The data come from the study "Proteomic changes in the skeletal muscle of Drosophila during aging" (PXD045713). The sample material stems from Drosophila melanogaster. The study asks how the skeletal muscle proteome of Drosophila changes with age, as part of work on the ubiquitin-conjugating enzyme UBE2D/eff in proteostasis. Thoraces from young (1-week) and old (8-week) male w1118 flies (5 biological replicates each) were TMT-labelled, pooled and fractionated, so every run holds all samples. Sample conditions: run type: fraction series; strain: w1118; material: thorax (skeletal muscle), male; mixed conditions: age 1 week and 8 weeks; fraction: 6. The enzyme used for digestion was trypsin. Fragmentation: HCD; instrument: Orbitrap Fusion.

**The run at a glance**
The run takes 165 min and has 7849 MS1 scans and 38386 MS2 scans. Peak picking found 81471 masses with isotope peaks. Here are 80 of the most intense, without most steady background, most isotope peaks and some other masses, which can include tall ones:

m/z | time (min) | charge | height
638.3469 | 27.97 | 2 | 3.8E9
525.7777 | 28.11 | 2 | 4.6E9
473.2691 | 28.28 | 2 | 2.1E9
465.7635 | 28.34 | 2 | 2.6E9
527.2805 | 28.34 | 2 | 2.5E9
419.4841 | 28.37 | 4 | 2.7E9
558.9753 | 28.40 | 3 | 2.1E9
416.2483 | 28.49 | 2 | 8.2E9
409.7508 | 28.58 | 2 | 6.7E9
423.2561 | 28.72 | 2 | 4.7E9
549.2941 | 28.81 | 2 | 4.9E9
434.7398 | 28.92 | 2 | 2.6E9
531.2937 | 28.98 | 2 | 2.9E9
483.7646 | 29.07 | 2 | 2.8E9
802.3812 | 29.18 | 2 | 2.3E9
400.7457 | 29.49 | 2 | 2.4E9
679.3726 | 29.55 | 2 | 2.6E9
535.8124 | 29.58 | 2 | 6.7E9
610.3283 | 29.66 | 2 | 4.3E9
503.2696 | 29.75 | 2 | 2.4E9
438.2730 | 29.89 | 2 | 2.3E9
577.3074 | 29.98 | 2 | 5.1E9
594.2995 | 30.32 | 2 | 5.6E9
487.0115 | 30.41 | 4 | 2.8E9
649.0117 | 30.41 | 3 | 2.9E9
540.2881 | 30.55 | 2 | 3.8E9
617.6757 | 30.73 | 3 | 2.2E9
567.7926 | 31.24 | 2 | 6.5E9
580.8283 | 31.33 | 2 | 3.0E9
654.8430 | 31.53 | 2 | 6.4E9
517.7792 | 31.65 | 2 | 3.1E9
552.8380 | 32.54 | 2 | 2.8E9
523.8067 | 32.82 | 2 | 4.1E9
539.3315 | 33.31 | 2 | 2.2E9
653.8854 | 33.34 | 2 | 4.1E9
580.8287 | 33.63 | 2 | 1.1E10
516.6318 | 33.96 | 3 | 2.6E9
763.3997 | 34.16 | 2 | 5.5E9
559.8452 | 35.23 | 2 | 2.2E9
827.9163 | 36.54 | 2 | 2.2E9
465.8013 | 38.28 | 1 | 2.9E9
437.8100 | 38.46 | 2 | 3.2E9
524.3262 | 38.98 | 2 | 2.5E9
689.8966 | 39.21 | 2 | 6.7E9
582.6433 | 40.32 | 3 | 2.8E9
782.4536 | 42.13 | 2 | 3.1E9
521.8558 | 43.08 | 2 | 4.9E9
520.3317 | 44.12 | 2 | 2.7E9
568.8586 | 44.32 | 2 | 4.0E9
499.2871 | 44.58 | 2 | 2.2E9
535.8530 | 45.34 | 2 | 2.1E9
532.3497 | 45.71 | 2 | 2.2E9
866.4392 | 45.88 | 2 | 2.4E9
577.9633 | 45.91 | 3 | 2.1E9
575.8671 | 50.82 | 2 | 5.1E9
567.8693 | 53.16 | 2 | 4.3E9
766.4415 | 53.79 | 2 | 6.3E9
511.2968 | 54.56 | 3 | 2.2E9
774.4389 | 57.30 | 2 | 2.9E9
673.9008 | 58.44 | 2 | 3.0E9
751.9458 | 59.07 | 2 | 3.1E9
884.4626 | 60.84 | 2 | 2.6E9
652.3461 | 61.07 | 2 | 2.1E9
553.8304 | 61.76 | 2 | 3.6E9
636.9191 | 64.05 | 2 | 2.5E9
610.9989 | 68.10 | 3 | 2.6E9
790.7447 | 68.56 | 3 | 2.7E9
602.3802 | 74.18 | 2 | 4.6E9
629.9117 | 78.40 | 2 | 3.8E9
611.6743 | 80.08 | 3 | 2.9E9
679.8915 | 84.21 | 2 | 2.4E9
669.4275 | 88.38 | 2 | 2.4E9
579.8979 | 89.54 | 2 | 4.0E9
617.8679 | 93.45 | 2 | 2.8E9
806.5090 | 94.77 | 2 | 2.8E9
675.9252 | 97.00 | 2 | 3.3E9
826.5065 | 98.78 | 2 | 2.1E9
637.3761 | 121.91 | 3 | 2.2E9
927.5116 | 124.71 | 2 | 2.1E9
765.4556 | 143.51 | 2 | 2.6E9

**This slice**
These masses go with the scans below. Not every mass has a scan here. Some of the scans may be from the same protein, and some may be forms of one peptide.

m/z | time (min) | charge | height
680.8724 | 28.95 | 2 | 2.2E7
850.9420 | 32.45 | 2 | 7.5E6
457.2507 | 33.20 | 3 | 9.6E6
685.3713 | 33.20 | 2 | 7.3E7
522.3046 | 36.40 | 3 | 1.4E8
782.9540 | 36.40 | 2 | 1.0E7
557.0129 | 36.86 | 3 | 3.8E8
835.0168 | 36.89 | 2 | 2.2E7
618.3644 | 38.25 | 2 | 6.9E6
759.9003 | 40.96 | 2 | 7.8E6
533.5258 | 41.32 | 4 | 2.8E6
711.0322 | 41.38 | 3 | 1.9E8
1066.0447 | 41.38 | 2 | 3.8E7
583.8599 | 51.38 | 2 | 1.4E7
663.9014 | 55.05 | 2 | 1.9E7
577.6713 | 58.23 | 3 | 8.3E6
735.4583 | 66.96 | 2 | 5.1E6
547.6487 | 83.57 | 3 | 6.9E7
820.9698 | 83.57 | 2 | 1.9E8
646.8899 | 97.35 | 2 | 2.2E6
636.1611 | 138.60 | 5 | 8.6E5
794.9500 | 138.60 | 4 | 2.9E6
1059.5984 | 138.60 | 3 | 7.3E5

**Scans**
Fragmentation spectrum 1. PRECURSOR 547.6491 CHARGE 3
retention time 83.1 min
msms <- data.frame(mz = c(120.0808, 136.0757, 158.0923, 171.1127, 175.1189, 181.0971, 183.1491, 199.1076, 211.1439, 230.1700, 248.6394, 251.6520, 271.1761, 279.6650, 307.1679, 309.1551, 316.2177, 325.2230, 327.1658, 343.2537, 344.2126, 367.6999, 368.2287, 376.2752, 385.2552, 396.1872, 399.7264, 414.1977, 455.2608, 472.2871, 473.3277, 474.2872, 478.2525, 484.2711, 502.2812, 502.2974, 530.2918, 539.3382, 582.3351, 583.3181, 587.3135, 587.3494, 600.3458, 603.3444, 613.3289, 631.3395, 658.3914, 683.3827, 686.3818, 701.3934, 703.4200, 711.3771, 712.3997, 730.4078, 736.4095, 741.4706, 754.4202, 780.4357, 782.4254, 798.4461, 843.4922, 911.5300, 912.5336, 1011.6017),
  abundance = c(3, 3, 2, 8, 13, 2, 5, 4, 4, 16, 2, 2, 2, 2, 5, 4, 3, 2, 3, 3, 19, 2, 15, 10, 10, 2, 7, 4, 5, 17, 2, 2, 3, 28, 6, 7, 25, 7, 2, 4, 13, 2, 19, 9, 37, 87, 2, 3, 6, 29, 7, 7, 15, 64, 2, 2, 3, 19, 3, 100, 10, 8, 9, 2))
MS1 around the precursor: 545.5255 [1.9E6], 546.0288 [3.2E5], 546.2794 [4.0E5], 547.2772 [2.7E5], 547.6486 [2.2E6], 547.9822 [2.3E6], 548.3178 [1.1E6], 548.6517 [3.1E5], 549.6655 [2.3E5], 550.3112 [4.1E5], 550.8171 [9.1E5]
Sequence: (+229.16)-NWTVLPTQSPIR, 99%
Source protein: PDZ and LIM domain protein Zasp (Zasp52, A1ZA47)
Interpreted peaks: 158.0923 -> y(1)-NH3 | 171.1127 -> int. PT-CO | 175.1189 -> y(1) | 181.0971 -> int. PT-H2O | 183.1491 -> int. LP-CO | 199.1076 -> int. PT | 211.1439 -> int. LP | 230.1700 -> tag ion | 271.1761 -> y(2)-NH3 | 309.1551 -> int. PTQ-H2O | 316.2177 -> a(1) | 327.1658 -> int. PTQ | 344.2126 -> b(1) | 368.2287 -> y(3)-NH3 | 385.2552 -> y(3) | 399.7264 -> y(7)++ | 414.1977 -> int. PTQS | 455.2608 -> y(4)-NH3 | 472.2871 -> y(4) | 502.2974 -> a(2) | 530.2918 -> b(2) | 582.3351 -> y(5)-H2O | 583.3181 -> y(5)-NH3 | 600.3458 -> y(5) | 603.3444 -> a(3) | 613.3289 -> b(3)-H2O | 631.3395 -> b(3) | 683.3827 -> y(6)-H2O | 701.3934 -> y(6) | 712.3997 -> b(4)-H2O | 730.4078 -> b(4) | 780.4357 -> y(7)-H2O | 798.4461 -> y(7) | 843.4922 -> b(5) | 911.5300 -> y(8)

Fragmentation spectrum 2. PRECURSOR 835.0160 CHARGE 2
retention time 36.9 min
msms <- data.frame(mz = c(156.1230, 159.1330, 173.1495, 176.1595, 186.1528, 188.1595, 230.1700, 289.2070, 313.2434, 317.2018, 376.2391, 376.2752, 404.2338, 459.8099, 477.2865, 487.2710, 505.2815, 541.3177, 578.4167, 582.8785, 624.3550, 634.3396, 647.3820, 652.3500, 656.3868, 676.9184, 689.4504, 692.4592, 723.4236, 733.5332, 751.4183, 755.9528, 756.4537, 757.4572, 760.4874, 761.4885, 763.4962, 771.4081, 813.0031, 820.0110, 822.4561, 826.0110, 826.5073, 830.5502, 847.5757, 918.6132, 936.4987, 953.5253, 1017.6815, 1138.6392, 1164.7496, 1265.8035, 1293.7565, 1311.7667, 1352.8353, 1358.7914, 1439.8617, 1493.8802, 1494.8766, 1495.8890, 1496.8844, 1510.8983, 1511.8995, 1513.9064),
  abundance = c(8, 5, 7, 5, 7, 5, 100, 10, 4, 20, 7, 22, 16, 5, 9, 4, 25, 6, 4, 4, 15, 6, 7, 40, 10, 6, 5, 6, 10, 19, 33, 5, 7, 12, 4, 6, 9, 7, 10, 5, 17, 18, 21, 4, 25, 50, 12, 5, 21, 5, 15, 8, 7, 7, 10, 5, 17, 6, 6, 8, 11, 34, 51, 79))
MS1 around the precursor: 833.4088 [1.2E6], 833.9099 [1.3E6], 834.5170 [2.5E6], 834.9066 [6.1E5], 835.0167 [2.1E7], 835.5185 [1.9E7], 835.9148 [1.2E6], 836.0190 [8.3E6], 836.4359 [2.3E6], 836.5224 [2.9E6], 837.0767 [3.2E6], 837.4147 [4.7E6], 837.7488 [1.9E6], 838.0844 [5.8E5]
Sequence: (+229.16)-SSTFVANK(+229.16)K(+229.16), 99%
Source protein: Apolipophorins (apolpp, Q9V496)
Interpreted peaks: 230.1700 -> tag ion | 289.2070 -> a(1) | 317.2018 -> b(1) | 376.2391 -> a(2) | 376.2752 -> y(1) | 404.2338 -> b(2) | 459.8099 -> y(4)++ | 477.2865 -> a(3) | 487.2710 -> b(3)-H2O | 505.2815 -> b(3) | 582.8785 -> y(6)++ | 624.3550 -> a(4) | 634.3396 -> b(4)-H2O | 647.3820 -> b(8)++ | 652.3500 -> b(4) | 676.9184 -> y(8)++ | 723.4236 -> a(5) | 733.5332 -> y(2) | 751.4183 -> b(5) | 822.4561 -> b(6) | 826.0110 -> parent-H2O++ | 826.5073 -> parent-NH3++ | 830.5502 -> y(3)-NH3 | 847.5757 -> y(3) | 918.6132 -> y(4) | 936.4987 -> b(7) | 1017.6815 -> y(5) | 1164.7496 -> y(6) | 1265.8035 -> y(7) | 1293.7565 -> b(8) | 1352.8353 -> y(8)

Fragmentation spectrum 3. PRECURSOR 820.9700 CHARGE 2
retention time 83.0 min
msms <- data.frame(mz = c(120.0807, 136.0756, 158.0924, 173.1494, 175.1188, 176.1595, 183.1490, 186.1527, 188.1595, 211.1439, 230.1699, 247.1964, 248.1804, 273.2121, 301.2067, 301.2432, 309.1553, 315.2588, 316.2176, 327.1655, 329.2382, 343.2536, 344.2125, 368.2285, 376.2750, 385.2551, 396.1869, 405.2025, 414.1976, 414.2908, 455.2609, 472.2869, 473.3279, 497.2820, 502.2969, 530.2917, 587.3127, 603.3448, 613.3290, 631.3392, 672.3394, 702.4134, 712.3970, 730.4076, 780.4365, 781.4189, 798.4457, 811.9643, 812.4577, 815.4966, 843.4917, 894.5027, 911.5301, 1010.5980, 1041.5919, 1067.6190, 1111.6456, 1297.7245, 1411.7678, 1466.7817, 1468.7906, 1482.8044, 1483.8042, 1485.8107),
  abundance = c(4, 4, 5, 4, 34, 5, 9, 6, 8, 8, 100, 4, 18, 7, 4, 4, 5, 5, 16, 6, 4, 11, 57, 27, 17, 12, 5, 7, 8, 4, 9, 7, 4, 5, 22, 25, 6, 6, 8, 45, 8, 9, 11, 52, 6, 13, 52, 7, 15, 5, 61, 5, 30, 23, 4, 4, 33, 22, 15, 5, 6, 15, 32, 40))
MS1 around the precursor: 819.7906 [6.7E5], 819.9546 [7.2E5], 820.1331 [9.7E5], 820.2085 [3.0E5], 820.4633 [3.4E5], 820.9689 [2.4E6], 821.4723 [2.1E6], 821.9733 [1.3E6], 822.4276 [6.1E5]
The same neutral mass as scan 1, at another charge and at about the same time. Recurring here: scan 1's b(3), b(4), b(5), y(1), y(3), y(4), y(7) and y(8).
Sequence: (+229.16)-NWTVLPTQSPIR, 99%
Source protein: PDZ and LIM domain protein Zasp (Zasp52, A1ZA47)
Interpreted peaks: 158.0924 -> y(1)-NH3 | 175.1188 -> y(1) | 183.1490 -> int. LP-CO | 211.1439 -> int. LP | 230.1699 -> tag ion | 309.1553 -> int. PTQ-H2O | 316.2176 -> a(1) | 327.1655 -> int. PTQ | 344.2125 -> b(1) | 368.2285 -> y(3)-NH3 | 385.2551 -> y(3) | 414.1976 -> int. PTQS | 455.2609 -> y(4)-NH3 | 472.2869 -> y(4) | 502.2969 -> a(2) | 530.2917 -> b(2) | 603.3448 -> a(3) | 613.3290 -> b(3)-H2O | 631.3392 -> b(3) | 702.4134 -> a(4) | 712.3970 -> b(4)-H2O | 730.4076 -> b(4) | 780.4365 -> y(7)-H2O | 781.4189 -> y(7)-NH3 | 798.4457 -> y(7) | 811.9643 -> parent-H2O++ | 812.4577 -> parent-NH3++ | 815.4966 -> a(5) | 843.4917 -> b(5) | 894.5027 -> y(8)-NH3 | 911.5301 -> y(8) | 1010.5980 -> y(9) | 1041.5919 -> b(7) | 1111.6456 -> y(10) | 1297.7245 -> y(11)

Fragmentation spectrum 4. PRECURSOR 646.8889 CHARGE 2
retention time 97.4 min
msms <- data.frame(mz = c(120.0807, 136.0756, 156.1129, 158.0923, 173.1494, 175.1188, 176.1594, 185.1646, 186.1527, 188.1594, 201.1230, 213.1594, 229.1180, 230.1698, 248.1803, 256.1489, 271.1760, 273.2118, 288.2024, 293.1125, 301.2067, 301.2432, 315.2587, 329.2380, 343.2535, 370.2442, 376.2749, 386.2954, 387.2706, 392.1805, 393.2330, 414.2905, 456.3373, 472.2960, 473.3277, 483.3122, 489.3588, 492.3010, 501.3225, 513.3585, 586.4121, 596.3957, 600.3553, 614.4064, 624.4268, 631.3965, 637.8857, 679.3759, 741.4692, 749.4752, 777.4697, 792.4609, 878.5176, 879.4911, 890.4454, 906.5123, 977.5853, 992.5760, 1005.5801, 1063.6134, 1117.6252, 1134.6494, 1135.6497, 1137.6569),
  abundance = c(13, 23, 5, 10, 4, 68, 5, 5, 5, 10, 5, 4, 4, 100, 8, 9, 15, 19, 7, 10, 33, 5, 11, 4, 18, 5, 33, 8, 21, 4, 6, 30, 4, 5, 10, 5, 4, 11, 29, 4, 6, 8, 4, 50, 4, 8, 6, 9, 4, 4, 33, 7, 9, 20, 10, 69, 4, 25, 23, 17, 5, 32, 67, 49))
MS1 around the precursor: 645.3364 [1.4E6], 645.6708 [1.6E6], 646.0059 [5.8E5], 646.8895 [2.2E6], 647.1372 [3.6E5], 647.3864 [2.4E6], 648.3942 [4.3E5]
Sequence: (+229.16)-ALSIYEVLR, 90%
Source protein: Nucleosome-remodeling factor subunit NURF301 (E(bx), Q9W0T1)
Interpreted peaks: 136.0756 -> Imm-Y | 158.0923 -> y(1)-NH3 | 175.1188 -> y(1) | 185.1646 -> int. VL-CO | 201.1230 -> int. LS | 213.1594 -> int. VL | 229.1180 -> int. EV | 230.1698 -> tag ion | 271.1760 -> y(2)-NH3 | 273.2118 -> a(1) | 288.2024 -> y(2) | 293.1125 -> int. YE | 301.2067 -> b(1) | 370.2442 -> y(3)-NH3 | 386.2954 -> a(2) | 387.2706 -> y(3) | 392.1805 -> int. YEV | 414.2905 -> b(2) | 473.3277 -> a(3) | 483.3122 -> b(3)-H2O | 501.3225 -> b(3) | 586.4121 -> a(4) | 596.3957 -> b(4)-H2O | 614.4064 -> b(4) | 637.8857 -> parent-H2O++ | 679.3759 -> y(5) | 749.4752 -> a(5) | 777.4697 -> b(5) | 792.4609 -> y(6) | 878.5176 -> a(6) | 879.4911 -> y(7) | 906.5123 -> b(6) | 977.5853 -> a(7) | 992.5760 -> y(8) | 1005.5801 -> b(7)

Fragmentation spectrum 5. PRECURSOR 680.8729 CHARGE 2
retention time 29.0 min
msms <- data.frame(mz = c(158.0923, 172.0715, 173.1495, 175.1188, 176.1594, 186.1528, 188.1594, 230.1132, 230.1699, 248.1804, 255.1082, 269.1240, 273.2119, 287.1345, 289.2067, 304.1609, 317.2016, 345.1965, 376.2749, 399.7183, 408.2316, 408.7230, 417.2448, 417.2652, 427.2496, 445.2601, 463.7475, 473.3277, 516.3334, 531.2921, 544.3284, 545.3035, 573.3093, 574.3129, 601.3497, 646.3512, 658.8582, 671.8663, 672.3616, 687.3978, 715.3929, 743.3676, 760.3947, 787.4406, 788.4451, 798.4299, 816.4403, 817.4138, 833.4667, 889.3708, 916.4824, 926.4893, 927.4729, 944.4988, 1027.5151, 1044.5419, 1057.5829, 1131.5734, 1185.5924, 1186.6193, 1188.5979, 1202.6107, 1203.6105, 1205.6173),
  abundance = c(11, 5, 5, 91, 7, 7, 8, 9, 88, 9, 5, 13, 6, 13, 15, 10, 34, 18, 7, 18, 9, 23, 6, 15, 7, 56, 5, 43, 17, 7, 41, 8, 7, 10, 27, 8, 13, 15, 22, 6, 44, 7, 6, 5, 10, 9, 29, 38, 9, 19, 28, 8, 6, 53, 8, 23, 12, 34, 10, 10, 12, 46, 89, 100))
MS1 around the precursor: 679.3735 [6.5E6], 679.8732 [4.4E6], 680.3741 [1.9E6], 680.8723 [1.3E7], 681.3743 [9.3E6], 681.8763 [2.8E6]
Sequence: (+229.16)-SQVGNTQIER, 99%
Source protein: PDZ and LIM domain protein Zasp (Zasp52, A1ZA47)
Interpreted peaks: 158.0923 -> y(1)-NH3 | 172.0715 -> int. GN | 175.1188 -> y(1) | 230.1132 -> int. TQ | 230.1699 -> tag ion | 287.1345 -> y(2)-NH3 | 289.2067 -> a(1) | 304.1609 -> y(2) | 317.2016 -> b(1) | 417.2448 -> y(3) | 417.2652 -> a(2) | 427.2496 -> b(2)-H2O | 445.2601 -> b(2) | 516.3334 -> a(3) | 544.3284 -> b(3) | 545.3035 -> y(4) | 601.3497 -> b(4) | 646.3512 -> y(5) | 671.8663 -> parent-H2O++ | 672.3616 -> parent-NH3++ | 687.3978 -> a(5) | 715.3929 -> b(5) | 743.3676 -> y(6)-NH3 | 760.3947 -> y(6) | 788.4451 -> a(6) | 798.4299 -> b(6)-H2O | 816.4403 -> b(6) | 817.4138 -> y(7) | 916.4824 -> y(8) | 926.4893 -> b(7)-H2O | 927.4729 -> b(7)-NH3 | 944.4988 -> b(7) | 1027.5151 -> y(9)-NH3 | 1044.5419 -> y(9) | 1057.5829 -> b(8) | 1186.6193 -> b(9)

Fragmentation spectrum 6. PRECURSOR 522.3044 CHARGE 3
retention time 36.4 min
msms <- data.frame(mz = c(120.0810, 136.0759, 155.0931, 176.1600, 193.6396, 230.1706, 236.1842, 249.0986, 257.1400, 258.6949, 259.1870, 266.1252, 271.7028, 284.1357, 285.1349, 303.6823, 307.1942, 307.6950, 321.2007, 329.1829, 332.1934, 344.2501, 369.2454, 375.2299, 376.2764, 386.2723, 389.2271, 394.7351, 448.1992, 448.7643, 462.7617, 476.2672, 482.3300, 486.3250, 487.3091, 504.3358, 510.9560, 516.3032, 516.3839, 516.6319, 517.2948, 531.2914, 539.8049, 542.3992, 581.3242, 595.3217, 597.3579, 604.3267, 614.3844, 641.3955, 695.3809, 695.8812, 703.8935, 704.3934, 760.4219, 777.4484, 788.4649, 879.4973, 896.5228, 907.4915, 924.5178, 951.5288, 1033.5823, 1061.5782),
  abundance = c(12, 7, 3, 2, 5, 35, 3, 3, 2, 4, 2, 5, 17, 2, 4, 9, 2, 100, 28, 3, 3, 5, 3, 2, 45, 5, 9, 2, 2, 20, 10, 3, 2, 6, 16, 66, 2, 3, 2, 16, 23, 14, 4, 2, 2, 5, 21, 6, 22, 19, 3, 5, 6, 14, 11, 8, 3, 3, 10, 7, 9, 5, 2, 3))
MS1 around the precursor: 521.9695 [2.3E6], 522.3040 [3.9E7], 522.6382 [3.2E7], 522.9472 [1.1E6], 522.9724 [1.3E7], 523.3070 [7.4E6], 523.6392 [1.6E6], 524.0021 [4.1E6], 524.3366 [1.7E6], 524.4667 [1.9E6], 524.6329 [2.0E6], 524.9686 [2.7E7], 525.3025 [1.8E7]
Sequence: (+229.16)-RLDYFHQK(+229.16), 99%
Source protein: PDZ and LIM domain protein Zasp (Zasp52, A1ZA47)
Interpreted peaks: 120.0810 -> Imm-F | 136.0759 -> Imm-Y | 193.6396 -> b(1)++ | 230.1706 -> tag ion | 257.1400 -> int. FH-CO | 266.1252 -> int. HQ | 285.1349 -> int. FH | 307.6950 -> b(3)++ | 321.2007 -> y(3)++ | 376.2764 -> y(1) | 386.2723 -> b(1) | 389.2271 -> b(4)++ | 394.7351 -> y(4)++ | 448.1992 -> int. YFH | 462.7617 -> b(5)++ | 476.2672 -> y(5)++ | 482.3300 -> b(2)-NH3 | 486.3250 -> y(2)-H2O | 487.3091 -> y(2)-NH3 | 504.3358 -> y(2) | 516.3032 -> parent-H2O+++ | 516.6319 -> parent-NH3+++ | 531.2914 -> b(6)++ | 595.3217 -> b(7)++ | 597.3579 -> b(3)-NH3 | 614.3844 -> b(3) | 641.3955 -> y(3) | 760.4219 -> b(4)-NH3 | 777.4484 -> b(4) | 788.4649 -> y(4) | 896.5228 -> a(5) | 907.4915 -> b(5)-NH3 | 924.5178 -> b(5) | 951.5288 -> y(5) | 1033.5823 -> a(6) | 1061.5782 -> b(6)

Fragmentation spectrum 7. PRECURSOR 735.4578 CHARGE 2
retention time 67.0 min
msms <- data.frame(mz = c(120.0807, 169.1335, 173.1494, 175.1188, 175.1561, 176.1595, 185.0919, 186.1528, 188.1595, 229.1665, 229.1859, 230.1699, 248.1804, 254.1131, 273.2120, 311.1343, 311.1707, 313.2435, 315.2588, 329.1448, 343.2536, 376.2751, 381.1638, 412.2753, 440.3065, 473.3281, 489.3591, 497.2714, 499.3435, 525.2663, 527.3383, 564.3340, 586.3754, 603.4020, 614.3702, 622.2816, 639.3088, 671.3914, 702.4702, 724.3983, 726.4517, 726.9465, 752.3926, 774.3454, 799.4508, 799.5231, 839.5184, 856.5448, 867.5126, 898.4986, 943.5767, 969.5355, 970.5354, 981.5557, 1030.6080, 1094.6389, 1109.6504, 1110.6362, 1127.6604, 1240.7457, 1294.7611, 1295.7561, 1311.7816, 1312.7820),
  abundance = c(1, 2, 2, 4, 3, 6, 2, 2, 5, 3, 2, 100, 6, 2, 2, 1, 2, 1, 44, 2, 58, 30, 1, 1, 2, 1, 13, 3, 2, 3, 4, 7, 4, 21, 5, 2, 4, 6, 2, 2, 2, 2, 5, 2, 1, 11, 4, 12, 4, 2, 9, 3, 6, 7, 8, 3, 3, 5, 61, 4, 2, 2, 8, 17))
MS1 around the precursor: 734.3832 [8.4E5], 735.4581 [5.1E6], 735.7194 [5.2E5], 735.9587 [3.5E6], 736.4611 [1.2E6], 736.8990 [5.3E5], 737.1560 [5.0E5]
Sequence: (+229.16)-LPSSGPVNLK(+229.16), 99%
Source protein: Protein tolkin (tok, Q9VC47)
Interpreted peaks: 185.0919 -> int. PS | 230.1699 -> tag ion | 311.1707 -> int. PVN | 315.2588 -> a(1) | 329.1448 -> int. PSSG | 343.2536 -> b(1) | 376.2751 -> y(1) | 440.3065 -> b(2) | 489.3591 -> y(2) | 499.3435 -> a(3) | 525.2663 -> int. PSSGPV | 527.3383 -> b(3) | 564.3340 -> y(9)++ | 586.3754 -> y(3)-NH3 | 603.4020 -> y(3) | 614.3702 -> b(4) | 671.3914 -> b(5) | 702.4702 -> y(4) | 726.4517 -> parent-H2O++ | 726.9465 -> parent-NH3++ | 799.5231 -> y(5) | 839.5184 -> y(6)-NH3 | 856.5448 -> y(6) | 867.5126 -> b(7) | 943.5767 -> y(7) | 981.5557 -> b(8) | 1030.6080 -> y(8) | 1094.6389 -> b(9) | 1109.6504 -> y(9)-H2O | 1110.6362 -> y(9)-NH3 | 1127.6604 -> y(9)

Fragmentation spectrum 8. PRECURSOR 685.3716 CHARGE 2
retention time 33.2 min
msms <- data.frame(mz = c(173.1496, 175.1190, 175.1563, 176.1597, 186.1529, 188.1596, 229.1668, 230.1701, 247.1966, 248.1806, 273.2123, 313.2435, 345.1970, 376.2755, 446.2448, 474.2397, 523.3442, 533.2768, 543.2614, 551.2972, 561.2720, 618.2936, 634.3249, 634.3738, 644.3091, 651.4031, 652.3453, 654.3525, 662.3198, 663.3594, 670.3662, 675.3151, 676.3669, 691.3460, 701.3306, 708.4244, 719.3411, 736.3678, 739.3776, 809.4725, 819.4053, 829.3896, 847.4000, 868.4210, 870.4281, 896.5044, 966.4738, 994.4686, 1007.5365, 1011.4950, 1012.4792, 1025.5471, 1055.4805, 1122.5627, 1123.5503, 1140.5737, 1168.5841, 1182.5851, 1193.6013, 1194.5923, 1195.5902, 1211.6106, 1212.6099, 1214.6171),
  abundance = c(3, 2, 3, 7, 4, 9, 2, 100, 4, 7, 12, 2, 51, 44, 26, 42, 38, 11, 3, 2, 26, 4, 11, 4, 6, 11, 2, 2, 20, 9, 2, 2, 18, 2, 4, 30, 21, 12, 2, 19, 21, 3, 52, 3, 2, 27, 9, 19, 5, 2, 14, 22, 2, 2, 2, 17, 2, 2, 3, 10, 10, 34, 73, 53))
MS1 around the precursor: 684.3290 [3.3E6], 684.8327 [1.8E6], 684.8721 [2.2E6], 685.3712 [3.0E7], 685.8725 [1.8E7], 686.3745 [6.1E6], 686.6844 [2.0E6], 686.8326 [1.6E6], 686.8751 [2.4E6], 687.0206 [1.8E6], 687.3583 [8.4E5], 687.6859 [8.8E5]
Sequence: (+229.16)-DESTGQFK(+229.16), 99%
Source protein: Bifunctional methylenetetrahydrofolate dehydrogenase/cyclohydrolase, mitochondrial (Nmdmc, Q04448)
Interpreted peaks: 230.1701 -> tag ion | 345.1970 -> b(1) | 376.2755 -> y(1) | 446.2448 -> a(2) | 474.2397 -> b(2) | 523.3442 -> y(2) | 533.2768 -> a(3) | 543.2614 -> b(3)-H2O | 561.2720 -> b(3) | 634.3249 -> a(4) | 634.3738 -> y(3)-NH3 | 644.3091 -> b(4)-H2O | 651.4031 -> y(3) | 662.3198 -> b(4) | 676.3669 -> parent-H2O++ | 691.3460 -> a(5) | 701.3306 -> b(5)-H2O | 708.4244 -> y(4) | 719.3411 -> b(5) | 809.4725 -> y(5) | 819.4053 -> a(6) | 829.3896 -> b(6)-H2O | 847.4000 -> b(6) | 896.5044 -> y(6) | 966.4738 -> a(7) | 994.4686 -> b(7) | 1007.5365 -> y(7)-H2O | 1025.5471 -> y(7)

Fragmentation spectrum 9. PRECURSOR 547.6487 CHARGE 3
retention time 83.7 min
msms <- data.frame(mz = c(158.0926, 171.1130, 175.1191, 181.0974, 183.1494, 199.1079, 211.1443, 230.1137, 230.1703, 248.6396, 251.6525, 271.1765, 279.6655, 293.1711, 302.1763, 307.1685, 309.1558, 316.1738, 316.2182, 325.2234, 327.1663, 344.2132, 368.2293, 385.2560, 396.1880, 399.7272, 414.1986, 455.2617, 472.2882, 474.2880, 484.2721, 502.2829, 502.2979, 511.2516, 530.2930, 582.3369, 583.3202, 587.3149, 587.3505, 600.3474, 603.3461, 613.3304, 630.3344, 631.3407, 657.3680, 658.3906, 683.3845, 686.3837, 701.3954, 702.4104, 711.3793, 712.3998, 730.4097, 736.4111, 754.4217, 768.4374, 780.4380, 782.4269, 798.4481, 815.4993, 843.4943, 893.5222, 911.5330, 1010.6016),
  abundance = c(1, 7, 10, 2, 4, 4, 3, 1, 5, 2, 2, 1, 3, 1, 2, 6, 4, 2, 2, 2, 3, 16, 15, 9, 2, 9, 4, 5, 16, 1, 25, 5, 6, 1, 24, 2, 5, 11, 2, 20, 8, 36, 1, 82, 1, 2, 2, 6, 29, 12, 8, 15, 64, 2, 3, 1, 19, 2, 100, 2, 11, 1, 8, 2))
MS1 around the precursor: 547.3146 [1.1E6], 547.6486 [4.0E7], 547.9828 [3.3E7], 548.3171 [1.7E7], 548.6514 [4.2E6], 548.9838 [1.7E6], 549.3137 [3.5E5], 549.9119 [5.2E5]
The same neutral mass as scan 3, at another charge. Shared peaks include that scan's b(4), b(5), y(1), y(3), y(4), y(7), y(8) and y(9).
Sequence: (+229.16)-NWTVLPTQSPIR, 99%
Source protein: PDZ and LIM domain protein Zasp (Zasp52, A1ZA47)
Interpreted peaks: 158.0926 -> y(1)-NH3 | 171.1130 -> int. PT-CO | 175.1191 -> y(1) | 181.0974 -> int. PT-H2O | 183.1494 -> int. LP-CO | 199.1079 -> int. PT | 211.1443 -> int. LP | 230.1137 -> int. TQ | 230.1703 -> tag ion | 271.1765 -> y(2)-NH3 | 309.1558 -> int. PTQ-H2O | 316.2182 -> a(1) | 327.1663 -> int. PTQ | 344.2132 -> b(1) | 368.2293 -> y(3)-NH3 | 385.2560 -> y(3) | 399.7272 -> y(7)++ | 414.1986 -> int. PTQS | 455.2617 -> y(4)-NH3 | 472.2882 -> y(4) | 502.2979 -> a(2) | 511.2516 -> int. PTQSP | 530.2930 -> b(2) | 582.3369 -> y(5)-H2O | 583.3202 -> y(5)-NH3 | 600.3474 -> y(5) | 603.3461 -> a(3) | 613.3304 -> b(3)-H2O | 631.3407 -> b(3) | 683.3845 -> y(6)-H2O | 701.3954 -> y(6) | 702.4104 -> a(4) | 712.3998 -> b(4)-H2O | 730.4097 -> b(4) | 780.4380 -> y(7)-H2O | 798.4481 -> y(7) | 815.4993 -> a(5) | 843.4943 -> b(5) | 893.5222 -> y(8)-H2O | 911.5330 -> y(8) | 1010.6016 -> y(9)

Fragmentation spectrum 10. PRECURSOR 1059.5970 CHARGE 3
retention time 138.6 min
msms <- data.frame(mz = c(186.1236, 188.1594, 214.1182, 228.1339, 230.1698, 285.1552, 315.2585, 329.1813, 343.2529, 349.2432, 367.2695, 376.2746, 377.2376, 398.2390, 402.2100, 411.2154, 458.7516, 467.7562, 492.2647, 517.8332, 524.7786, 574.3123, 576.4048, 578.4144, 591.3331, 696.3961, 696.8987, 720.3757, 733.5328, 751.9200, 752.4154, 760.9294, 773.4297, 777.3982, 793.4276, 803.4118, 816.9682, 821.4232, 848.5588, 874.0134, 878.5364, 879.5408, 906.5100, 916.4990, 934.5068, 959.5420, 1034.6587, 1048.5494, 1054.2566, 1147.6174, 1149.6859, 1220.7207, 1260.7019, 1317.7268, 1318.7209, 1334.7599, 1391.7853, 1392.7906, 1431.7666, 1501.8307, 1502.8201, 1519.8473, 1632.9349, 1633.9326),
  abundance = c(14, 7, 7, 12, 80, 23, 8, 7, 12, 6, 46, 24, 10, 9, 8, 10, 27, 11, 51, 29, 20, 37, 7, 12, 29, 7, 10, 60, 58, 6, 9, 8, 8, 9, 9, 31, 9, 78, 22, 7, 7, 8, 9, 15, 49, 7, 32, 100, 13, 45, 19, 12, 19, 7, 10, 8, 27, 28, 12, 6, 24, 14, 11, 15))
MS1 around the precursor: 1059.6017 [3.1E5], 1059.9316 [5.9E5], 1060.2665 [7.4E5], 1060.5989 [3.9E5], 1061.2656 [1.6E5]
Sequence: (+229.16)-FDVETINVLGNIIQGNADSVDK(+229.16)K(+229.16), 99%
Source protein: Larval serum protein 2 (Lsp2, Q24388)
Interpreted peaks: 186.1236 -> int. NV-CO | 214.1182 -> int. NV | 228.1339 -> int. IN | 230.1698 -> tag ion | 285.1552 -> int. LGN | 329.1813 -> int. TIN | 349.2432 -> a(1) | 367.2695 -> y(2)++ | 376.2746 -> y(1) | 377.2376 -> b(1) | 398.2390 -> int. LGNI | 492.2647 -> b(2) | 517.8332 -> y(5)++ | 591.3331 -> b(3) | 696.3961 -> y(9)++ | 696.8987 -> y(9)++ M+1 | 720.3757 -> b(4) | 733.5328 -> y(2) | 751.9200 -> y(10)-NH3++ | 752.4154 -> y(10)-NH3++ M+1 | 793.4276 -> a(5) | 803.4118 -> b(5)-H2O | 816.9682 -> y(11)++ | 821.4232 -> b(5) | 848.5588 -> y(3) | 906.5100 -> a(6) | 916.4990 -> b(6)-H2O | 934.5068 -> b(6) | 1034.6587 -> y(5) | 1048.5494 -> b(7) | 1147.6174 -> b(8) | 1149.6859 -> y(6) | 1220.7207 -> y(7) | 1260.7019 -> b(9) | 1317.7268 -> b(10) | 1318.7209 -> b(10) M+1 | 1334.7599 -> y(8) | 1391.7853 -> y(9) | 1392.7906 -> y(9) M+1 | 1431.7666 -> b(11) | 1501.8307 -> y(10)-H2O | 1502.8201 -> y(10)-NH3 | 1519.8473 -> y(10) | 1632.9349 -> y(11) | 1633.9326 -> y(11) M+1

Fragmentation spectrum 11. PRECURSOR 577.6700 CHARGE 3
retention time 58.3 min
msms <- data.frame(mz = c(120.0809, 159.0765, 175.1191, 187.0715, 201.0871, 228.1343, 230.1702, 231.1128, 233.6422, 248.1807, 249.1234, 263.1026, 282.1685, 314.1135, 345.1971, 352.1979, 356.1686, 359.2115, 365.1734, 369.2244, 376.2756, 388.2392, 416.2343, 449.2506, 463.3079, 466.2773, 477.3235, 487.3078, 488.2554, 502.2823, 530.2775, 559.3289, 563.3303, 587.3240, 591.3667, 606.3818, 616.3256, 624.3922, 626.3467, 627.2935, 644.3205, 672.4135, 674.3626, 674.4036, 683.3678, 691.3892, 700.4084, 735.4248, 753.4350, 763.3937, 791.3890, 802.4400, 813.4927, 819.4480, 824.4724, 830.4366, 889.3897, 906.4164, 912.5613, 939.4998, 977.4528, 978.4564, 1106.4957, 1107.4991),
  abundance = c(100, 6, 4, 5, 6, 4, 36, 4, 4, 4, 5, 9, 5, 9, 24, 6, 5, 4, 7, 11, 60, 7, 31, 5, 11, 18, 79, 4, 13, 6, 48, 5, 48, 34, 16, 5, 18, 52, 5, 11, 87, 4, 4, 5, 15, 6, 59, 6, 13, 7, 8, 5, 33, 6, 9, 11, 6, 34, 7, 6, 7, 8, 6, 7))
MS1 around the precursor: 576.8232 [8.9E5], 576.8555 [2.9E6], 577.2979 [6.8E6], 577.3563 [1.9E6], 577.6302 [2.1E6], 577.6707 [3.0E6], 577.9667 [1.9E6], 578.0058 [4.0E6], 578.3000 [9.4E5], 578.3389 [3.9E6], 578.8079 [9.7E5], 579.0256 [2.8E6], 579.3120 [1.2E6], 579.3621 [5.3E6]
Sequence: (+229.16)-EEVIIVQQPPPPR, 99%
Source protein: GEO10314p1 (Dmel\CG15423, Q9VQW5)
Interpreted peaks: 175.1191 -> y(1) | 230.1702 -> tag ion | 233.6422 -> y(4)++ | 282.1685 -> y(5)++ | 352.1979 -> y(3)-NH3 | 359.2115 -> b(1) | 369.2244 -> y(3) | 449.2506 -> y(4)-NH3 | 466.2773 -> y(4) | 488.2554 -> b(2) | 559.3289 -> a(3) | 563.3303 -> y(5) | 587.3240 -> b(3) | 672.4135 -> a(4) | 674.3626 -> y(6)-NH3 | 691.3892 -> y(6) | 700.4084 -> b(4) | 813.4927 -> b(5) | 819.4480 -> y(7) | 912.5613 -> b(6)
Apparently also in the isolation window: (+229.16)-DANNFDAEFTK(+229.16), charge 3, m/z 577.30; its peaks: 376.2756 -> y(1) | 416.2343 -> b(2) | 477.3235 -> y(2) | 530.2775 -> b(3) | 624.3922 -> y(3) | 644.3205 -> b(4) | 753.4350 -> y(4) | 791.3890 -> b(5) | 824.4724 -> y(5) | 906.4164 -> b(6) | 939.4998 -> y(6) | 977.4528 -> b(7) | 1106.4957 -> b(8)

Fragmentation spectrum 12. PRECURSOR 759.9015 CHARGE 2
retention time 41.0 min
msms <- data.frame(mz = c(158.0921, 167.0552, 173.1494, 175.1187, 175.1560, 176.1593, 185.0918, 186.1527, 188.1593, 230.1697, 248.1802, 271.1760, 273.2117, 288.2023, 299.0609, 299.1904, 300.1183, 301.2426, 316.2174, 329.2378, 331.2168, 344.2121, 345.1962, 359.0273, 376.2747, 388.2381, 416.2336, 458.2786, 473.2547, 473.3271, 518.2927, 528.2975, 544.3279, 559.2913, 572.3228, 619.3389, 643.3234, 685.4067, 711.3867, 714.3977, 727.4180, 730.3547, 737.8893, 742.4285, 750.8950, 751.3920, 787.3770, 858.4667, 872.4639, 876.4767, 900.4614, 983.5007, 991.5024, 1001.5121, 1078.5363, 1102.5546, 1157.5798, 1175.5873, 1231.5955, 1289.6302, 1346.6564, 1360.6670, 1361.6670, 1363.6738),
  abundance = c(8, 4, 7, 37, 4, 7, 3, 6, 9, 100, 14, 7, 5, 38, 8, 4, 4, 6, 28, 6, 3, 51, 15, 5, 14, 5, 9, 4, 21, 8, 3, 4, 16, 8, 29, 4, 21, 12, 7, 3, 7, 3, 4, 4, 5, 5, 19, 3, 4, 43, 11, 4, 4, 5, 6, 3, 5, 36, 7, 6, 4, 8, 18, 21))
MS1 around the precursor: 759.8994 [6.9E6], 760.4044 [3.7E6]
Sequence: (+229.16)-NPSDSGLTTELR, 99%
Source protein: Protein spinster (spin, Q9GQQ0)
Interpreted peaks: 158.0921 -> y(1)-NH3 | 175.1187 -> y(1) | 185.0918 -> int. PS | 230.1697 -> tag ion | 271.1760 -> y(2)-NH3 | 288.2023 -> y(2) | 300.1183 -> int. PSD | 316.2174 -> a(1) | 344.2121 -> b(1) | 518.2927 -> y(4) | 528.2975 -> b(3) | 619.3389 -> y(5) | 643.3234 -> b(4) | 730.3547 -> b(5) | 750.8950 -> parent-H2O++ | 751.3920 -> parent-NH3++ | 787.3770 -> b(6) | 858.4667 -> y(8)-H2O | 872.4639 -> a(7) | 876.4767 -> y(8) | 900.4614 -> b(7) | 983.5007 -> b(8)-H2O | 991.5024 -> y(9) | 1001.5121 -> b(8) | 1078.5363 -> y(10) | 1102.5546 -> b(9) | 1157.5798 -> y(11)-H2O | 1175.5873 -> y(11) | 1231.5955 -> b(10)

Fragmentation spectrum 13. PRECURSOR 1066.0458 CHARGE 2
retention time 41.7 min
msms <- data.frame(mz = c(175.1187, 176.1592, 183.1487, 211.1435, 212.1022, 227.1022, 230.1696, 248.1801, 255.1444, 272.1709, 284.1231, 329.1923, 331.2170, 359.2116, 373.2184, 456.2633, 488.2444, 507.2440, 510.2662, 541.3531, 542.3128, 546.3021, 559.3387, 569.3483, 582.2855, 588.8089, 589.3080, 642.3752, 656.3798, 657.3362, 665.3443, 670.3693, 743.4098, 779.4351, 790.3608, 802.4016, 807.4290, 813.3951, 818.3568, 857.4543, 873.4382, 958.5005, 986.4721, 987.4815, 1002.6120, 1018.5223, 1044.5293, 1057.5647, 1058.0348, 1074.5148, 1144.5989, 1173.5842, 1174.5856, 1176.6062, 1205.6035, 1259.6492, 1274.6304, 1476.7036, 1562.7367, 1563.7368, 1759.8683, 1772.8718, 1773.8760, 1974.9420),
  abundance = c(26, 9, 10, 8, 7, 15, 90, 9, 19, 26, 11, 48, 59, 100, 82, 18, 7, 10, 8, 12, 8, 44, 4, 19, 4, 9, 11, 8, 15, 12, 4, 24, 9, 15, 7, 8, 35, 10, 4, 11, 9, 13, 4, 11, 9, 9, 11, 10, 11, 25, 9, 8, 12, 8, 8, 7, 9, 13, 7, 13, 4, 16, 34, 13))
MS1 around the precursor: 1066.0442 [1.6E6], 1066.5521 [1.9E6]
Sequence: (+229.16)-EPLSSNTVSNAGSVADTPR, 99%
Source protein: PDZ and LIM domain protein Zasp (Zasp52, A1ZA47)
Interpreted peaks: 175.1187 -> y(1) | 183.1487 -> int. PL-CO | 211.1435 -> int. PL | 230.1696 -> tag ion | 255.1444 -> y(2)-NH3 | 272.1709 -> y(2) | 331.2170 -> a(1) | 359.2116 -> b(1) | 373.2184 -> y(3) | 456.2633 -> b(2) | 488.2444 -> y(4) | 541.3531 -> a(3) | 569.3483 -> b(3) | 656.3798 -> b(4) | 743.4098 -> b(5) | 802.4016 -> y(8) | 857.4543 -> b(6) | 873.4382 -> y(9) | 958.5005 -> b(7) | 987.4815 -> y(10) | 1057.5647 -> b(8) | 1074.5148 -> y(11) | 1144.5989 -> b(9) | 1173.5842 -> y(12) | 1274.6304 -> y(13) | 1562.7367 -> y(16) | 1563.7368 -> y(16) M+1 | 1772.8718 -> y(18)

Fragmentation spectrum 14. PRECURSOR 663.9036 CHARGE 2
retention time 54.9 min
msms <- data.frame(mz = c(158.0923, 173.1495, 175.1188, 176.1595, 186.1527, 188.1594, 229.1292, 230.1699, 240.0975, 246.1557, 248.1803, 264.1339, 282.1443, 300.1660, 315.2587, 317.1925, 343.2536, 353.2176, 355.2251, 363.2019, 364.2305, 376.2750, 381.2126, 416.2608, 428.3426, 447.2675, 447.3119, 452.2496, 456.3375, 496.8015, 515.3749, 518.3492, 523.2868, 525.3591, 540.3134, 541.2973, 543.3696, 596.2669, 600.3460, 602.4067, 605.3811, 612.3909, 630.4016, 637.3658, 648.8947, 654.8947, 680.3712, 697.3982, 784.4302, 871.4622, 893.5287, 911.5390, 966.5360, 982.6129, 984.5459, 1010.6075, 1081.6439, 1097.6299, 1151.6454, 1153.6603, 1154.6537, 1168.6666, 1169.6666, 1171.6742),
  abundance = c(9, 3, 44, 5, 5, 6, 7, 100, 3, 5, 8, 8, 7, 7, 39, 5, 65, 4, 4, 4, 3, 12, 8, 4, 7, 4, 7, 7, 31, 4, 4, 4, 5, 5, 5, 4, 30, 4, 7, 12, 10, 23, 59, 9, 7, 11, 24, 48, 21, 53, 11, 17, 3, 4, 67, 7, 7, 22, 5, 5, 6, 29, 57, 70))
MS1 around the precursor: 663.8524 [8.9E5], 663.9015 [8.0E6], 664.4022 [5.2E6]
Sequence: (+229.16)-LLSSPPSVAAR, 99%
Source protein: Mitochondrial-processing peptidase subunit alpha (Mppa, Q7K3W2)
Interpreted peaks: 158.0923 -> y(1)-NH3 | 175.1188 -> y(1) | 229.1292 -> y(2)-NH3 | 230.1699 -> tag ion | 246.1557 -> y(2) | 264.1339 -> int. SPP-H2O | 282.1443 -> int. SPP | 300.1660 -> y(3)-NH3 | 315.2587 -> a(1) | 317.1925 -> y(3) | 343.2536 -> b(1) | 381.2126 -> int. PPSV | 416.2608 -> y(4) | 428.3426 -> a(2) | 452.2496 -> int. PPSVA | 456.3375 -> b(2) | 515.3749 -> a(3) | 523.2868 -> int. PPSVAA | 525.3591 -> b(3)-H2O | 543.3696 -> b(3) | 600.3460 -> y(6) | 602.4067 -> a(4) | 612.3909 -> b(4)-H2O | 630.4016 -> b(4) | 654.8947 -> parent-H2O++ | 680.3712 -> y(7)-NH3 | 697.3982 -> y(7) | 784.4302 -> y(8) | 871.4622 -> y(9) | 893.5287 -> b(7)-H2O | 911.5390 -> b(7) | 966.5360 -> y(10)-H2O | 982.6129 -> a(8) | 984.5459 -> y(10) | 1010.6075 -> b(8) | 1081.6439 -> b(9)

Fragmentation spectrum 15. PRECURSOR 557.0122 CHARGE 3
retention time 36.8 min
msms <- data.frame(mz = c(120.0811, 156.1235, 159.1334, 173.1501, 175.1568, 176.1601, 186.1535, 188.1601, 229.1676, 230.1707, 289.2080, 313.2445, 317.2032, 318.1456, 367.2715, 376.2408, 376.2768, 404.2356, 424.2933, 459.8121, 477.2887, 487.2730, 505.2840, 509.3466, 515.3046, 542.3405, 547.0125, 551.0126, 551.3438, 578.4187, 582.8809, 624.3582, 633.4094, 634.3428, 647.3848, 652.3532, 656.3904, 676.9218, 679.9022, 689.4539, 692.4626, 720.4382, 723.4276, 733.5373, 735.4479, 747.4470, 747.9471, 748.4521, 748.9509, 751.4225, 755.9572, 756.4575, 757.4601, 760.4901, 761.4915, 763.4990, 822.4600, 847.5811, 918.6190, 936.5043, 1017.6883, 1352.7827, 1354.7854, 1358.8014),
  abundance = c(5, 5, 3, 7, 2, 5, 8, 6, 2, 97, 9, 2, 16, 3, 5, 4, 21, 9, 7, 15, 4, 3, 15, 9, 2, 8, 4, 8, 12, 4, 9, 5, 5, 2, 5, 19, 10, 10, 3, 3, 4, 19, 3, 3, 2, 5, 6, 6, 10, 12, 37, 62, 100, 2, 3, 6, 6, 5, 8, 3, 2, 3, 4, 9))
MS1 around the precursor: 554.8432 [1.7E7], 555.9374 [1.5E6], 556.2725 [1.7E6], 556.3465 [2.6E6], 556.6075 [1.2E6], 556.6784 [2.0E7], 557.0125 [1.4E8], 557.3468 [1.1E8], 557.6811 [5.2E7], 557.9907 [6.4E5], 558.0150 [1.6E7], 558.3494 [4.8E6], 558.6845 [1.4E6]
Same neutral mass as scan 2, in a different charge state and at about the same time. Recurring here: scan 2's y(1), y(2), y(3), y(4), y(4)++, y(5), y(6)++ and y(8)++.
Sequence: (+229.16)-SSTFVANK(+229.16)K(+229.16), 99%
Source protein: Apolipophorins (apolpp, Q9V496)
Interpreted peaks: 120.0811 -> Imm-F | 230.1707 -> tag ion | 289.2080 -> a(1) | 317.2032 -> b(1) | 367.2715 -> y(2)++ | 376.2408 -> a(2) | 376.2768 -> y(1) | 404.2356 -> b(2) | 424.2933 -> y(3)++ | 459.8121 -> y(4)++ | 477.2887 -> a(3) | 487.2730 -> b(3)-H2O | 505.2840 -> b(3) | 509.3466 -> y(5)++ | 551.0126 -> parent-H2O+++ | 551.3438 -> parent-NH3+++ | 582.8809 -> y(6)++ | 624.3582 -> a(4) | 633.4094 -> y(7)++ | 634.3428 -> b(4)-H2O | 647.3848 -> b(8)++ | 652.3532 -> b(4) | 676.9218 -> y(8)++ | 723.4276 -> a(5) | 733.5373 -> y(2) | 751.4225 -> b(5) | 822.4600 -> b(6) | 847.5811 -> y(3) | 918.6190 -> y(4) | 936.5043 -> b(7) | 1017.6883 -> y(5)

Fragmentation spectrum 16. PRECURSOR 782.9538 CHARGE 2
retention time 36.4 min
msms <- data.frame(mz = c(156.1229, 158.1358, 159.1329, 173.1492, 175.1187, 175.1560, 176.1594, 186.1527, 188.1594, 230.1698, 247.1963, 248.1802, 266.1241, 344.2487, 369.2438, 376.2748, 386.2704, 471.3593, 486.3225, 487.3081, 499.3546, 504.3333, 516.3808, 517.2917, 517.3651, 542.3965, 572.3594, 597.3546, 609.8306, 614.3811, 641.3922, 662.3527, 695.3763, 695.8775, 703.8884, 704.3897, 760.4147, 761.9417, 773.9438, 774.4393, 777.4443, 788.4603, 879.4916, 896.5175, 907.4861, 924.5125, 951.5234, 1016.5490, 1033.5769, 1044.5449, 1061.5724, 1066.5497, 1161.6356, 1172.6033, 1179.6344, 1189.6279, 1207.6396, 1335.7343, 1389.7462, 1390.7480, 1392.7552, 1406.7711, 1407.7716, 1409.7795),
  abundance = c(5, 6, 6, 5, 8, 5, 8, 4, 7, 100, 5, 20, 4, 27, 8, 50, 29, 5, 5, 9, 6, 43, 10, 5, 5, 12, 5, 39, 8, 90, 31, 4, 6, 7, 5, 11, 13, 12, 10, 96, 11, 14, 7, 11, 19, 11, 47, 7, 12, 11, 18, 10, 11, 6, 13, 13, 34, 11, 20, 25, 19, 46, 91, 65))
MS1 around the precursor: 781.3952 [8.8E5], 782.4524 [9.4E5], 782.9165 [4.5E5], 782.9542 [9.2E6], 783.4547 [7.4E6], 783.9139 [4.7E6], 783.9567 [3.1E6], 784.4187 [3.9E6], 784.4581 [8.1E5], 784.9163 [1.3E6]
Same neutral mass as scan 6, at another charge and at about the same time. Recurring here: scan 6's b(4), b(5), b(6), y(1), y(2), y(3), y(4) and y(5).
Sequence: (+229.16)-RLDYFHQK(+229.16), 99%
Source protein: PDZ and LIM domain protein Zasp (Zasp52, A1ZA47)
Interpreted peaks: 230.1698 -> tag ion | 266.1241 -> int. HQ | 376.2748 -> y(1) | 386.2704 -> b(1) | 471.3593 -> a(2) | 486.3225 -> y(2)-H2O | 487.3081 -> y(2)-NH3 | 499.3546 -> b(2) | 504.3333 -> y(2) | 597.3546 -> b(3)-NH3 | 614.3811 -> b(3) | 641.3922 -> y(3) | 760.4147 -> b(4)-NH3 | 773.9438 -> parent-H2O++ | 774.4393 -> parent-NH3++ | 777.4443 -> b(4) | 788.4603 -> y(4) | 896.5175 -> a(5) | 907.4861 -> b(5)-NH3 | 924.5125 -> b(5) | 951.5234 -> y(5) | 1033.5769 -> a(6) | 1044.5449 -> b(6)-NH3 | 1061.5724 -> b(6) | 1066.5497 -> y(6) | 1161.6356 -> a(7) | 1172.6033 -> b(7)-NH3 | 1179.6344 -> y(7) | 1189.6279 -> b(7)

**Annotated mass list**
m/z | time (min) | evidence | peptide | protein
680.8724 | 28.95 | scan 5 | (+229.16)-SQVGNTQIER | Zasp52
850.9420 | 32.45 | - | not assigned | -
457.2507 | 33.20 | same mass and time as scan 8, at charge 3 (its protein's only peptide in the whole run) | (+229.16)-DESTGQFK(+229.16) | Nmdmc (rests on one peptide)
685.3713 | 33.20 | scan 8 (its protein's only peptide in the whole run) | (+229.16)-DESTGQFK(+229.16) | Nmdmc (rests on one peptide)
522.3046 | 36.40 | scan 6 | (+229.16)-RLDYFHQK(+229.16) | Zasp52
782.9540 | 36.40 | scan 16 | (+229.16)-RLDYFHQK(+229.16) | Zasp52
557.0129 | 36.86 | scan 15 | (+229.16)-SSTFVANK(+229.16)K(+229.16) | apolpp
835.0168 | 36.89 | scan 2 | (+229.16)-SSTFVANK(+229.16)K(+229.16) | apolpp
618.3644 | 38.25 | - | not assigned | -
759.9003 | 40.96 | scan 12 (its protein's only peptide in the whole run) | (+229.16)-NPSDSGLTTELR | spin (rests on one peptide)
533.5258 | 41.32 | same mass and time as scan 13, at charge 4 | (+229.16)-EPLSSNTVSNAGSVADTPR | Zasp52
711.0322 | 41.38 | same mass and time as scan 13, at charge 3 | (+229.16)-EPLSSNTVSNAGSVADTPR | Zasp52
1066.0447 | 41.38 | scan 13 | (+229.16)-EPLSSNTVSNAGSVADTPR | Zasp52
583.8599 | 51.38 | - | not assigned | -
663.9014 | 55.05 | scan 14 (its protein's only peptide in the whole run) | (+229.16)-LLSSPPSVAAR | Mppa (rests on one peptide)
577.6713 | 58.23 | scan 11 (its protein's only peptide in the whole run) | (+229.16)-EEVIIVQQPPPPR | GEO10314p1 (Q9VQW5) (rests on one peptide)
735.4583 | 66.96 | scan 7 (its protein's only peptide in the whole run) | (+229.16)-LPSSGPVNLK(+229.16) | tok (rests on one peptide)
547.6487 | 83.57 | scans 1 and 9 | (+229.16)-NWTVLPTQSPIR | Zasp52
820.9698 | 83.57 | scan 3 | (+229.16)-NWTVLPTQSPIR | Zasp52
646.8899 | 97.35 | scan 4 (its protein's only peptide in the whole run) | (+229.16)-ALSIYEVLR | E(bx) (rests on one peptide)
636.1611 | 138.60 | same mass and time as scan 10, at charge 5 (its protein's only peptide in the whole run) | (+229.16)-FDVETINVLGNIIQGNADSVDK(+229.16)K(+229.16) | Lsp2 (rests on one peptide)
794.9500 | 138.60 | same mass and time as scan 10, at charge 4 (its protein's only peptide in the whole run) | (+229.16)-FDVETINVLGNIIQGNADSVDK(+229.16)K(+229.16) | Lsp2 (rests on one peptide)
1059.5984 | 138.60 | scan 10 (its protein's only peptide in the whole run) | (+229.16)-FDVETINVLGNIIQGNADSVDK(+229.16)K(+229.16) | Lsp2 (rests on one peptide)

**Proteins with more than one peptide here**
- Scans 1, 3, 5, 6, 9, 13 and 16: 4 peptides of PDZ and LIM domain protein Zasp (Zasp52, A1ZA47). These scans cover residues 1114-1132, 1160-1167, 1408-1419 and 1667-1676 of its 2194 residues.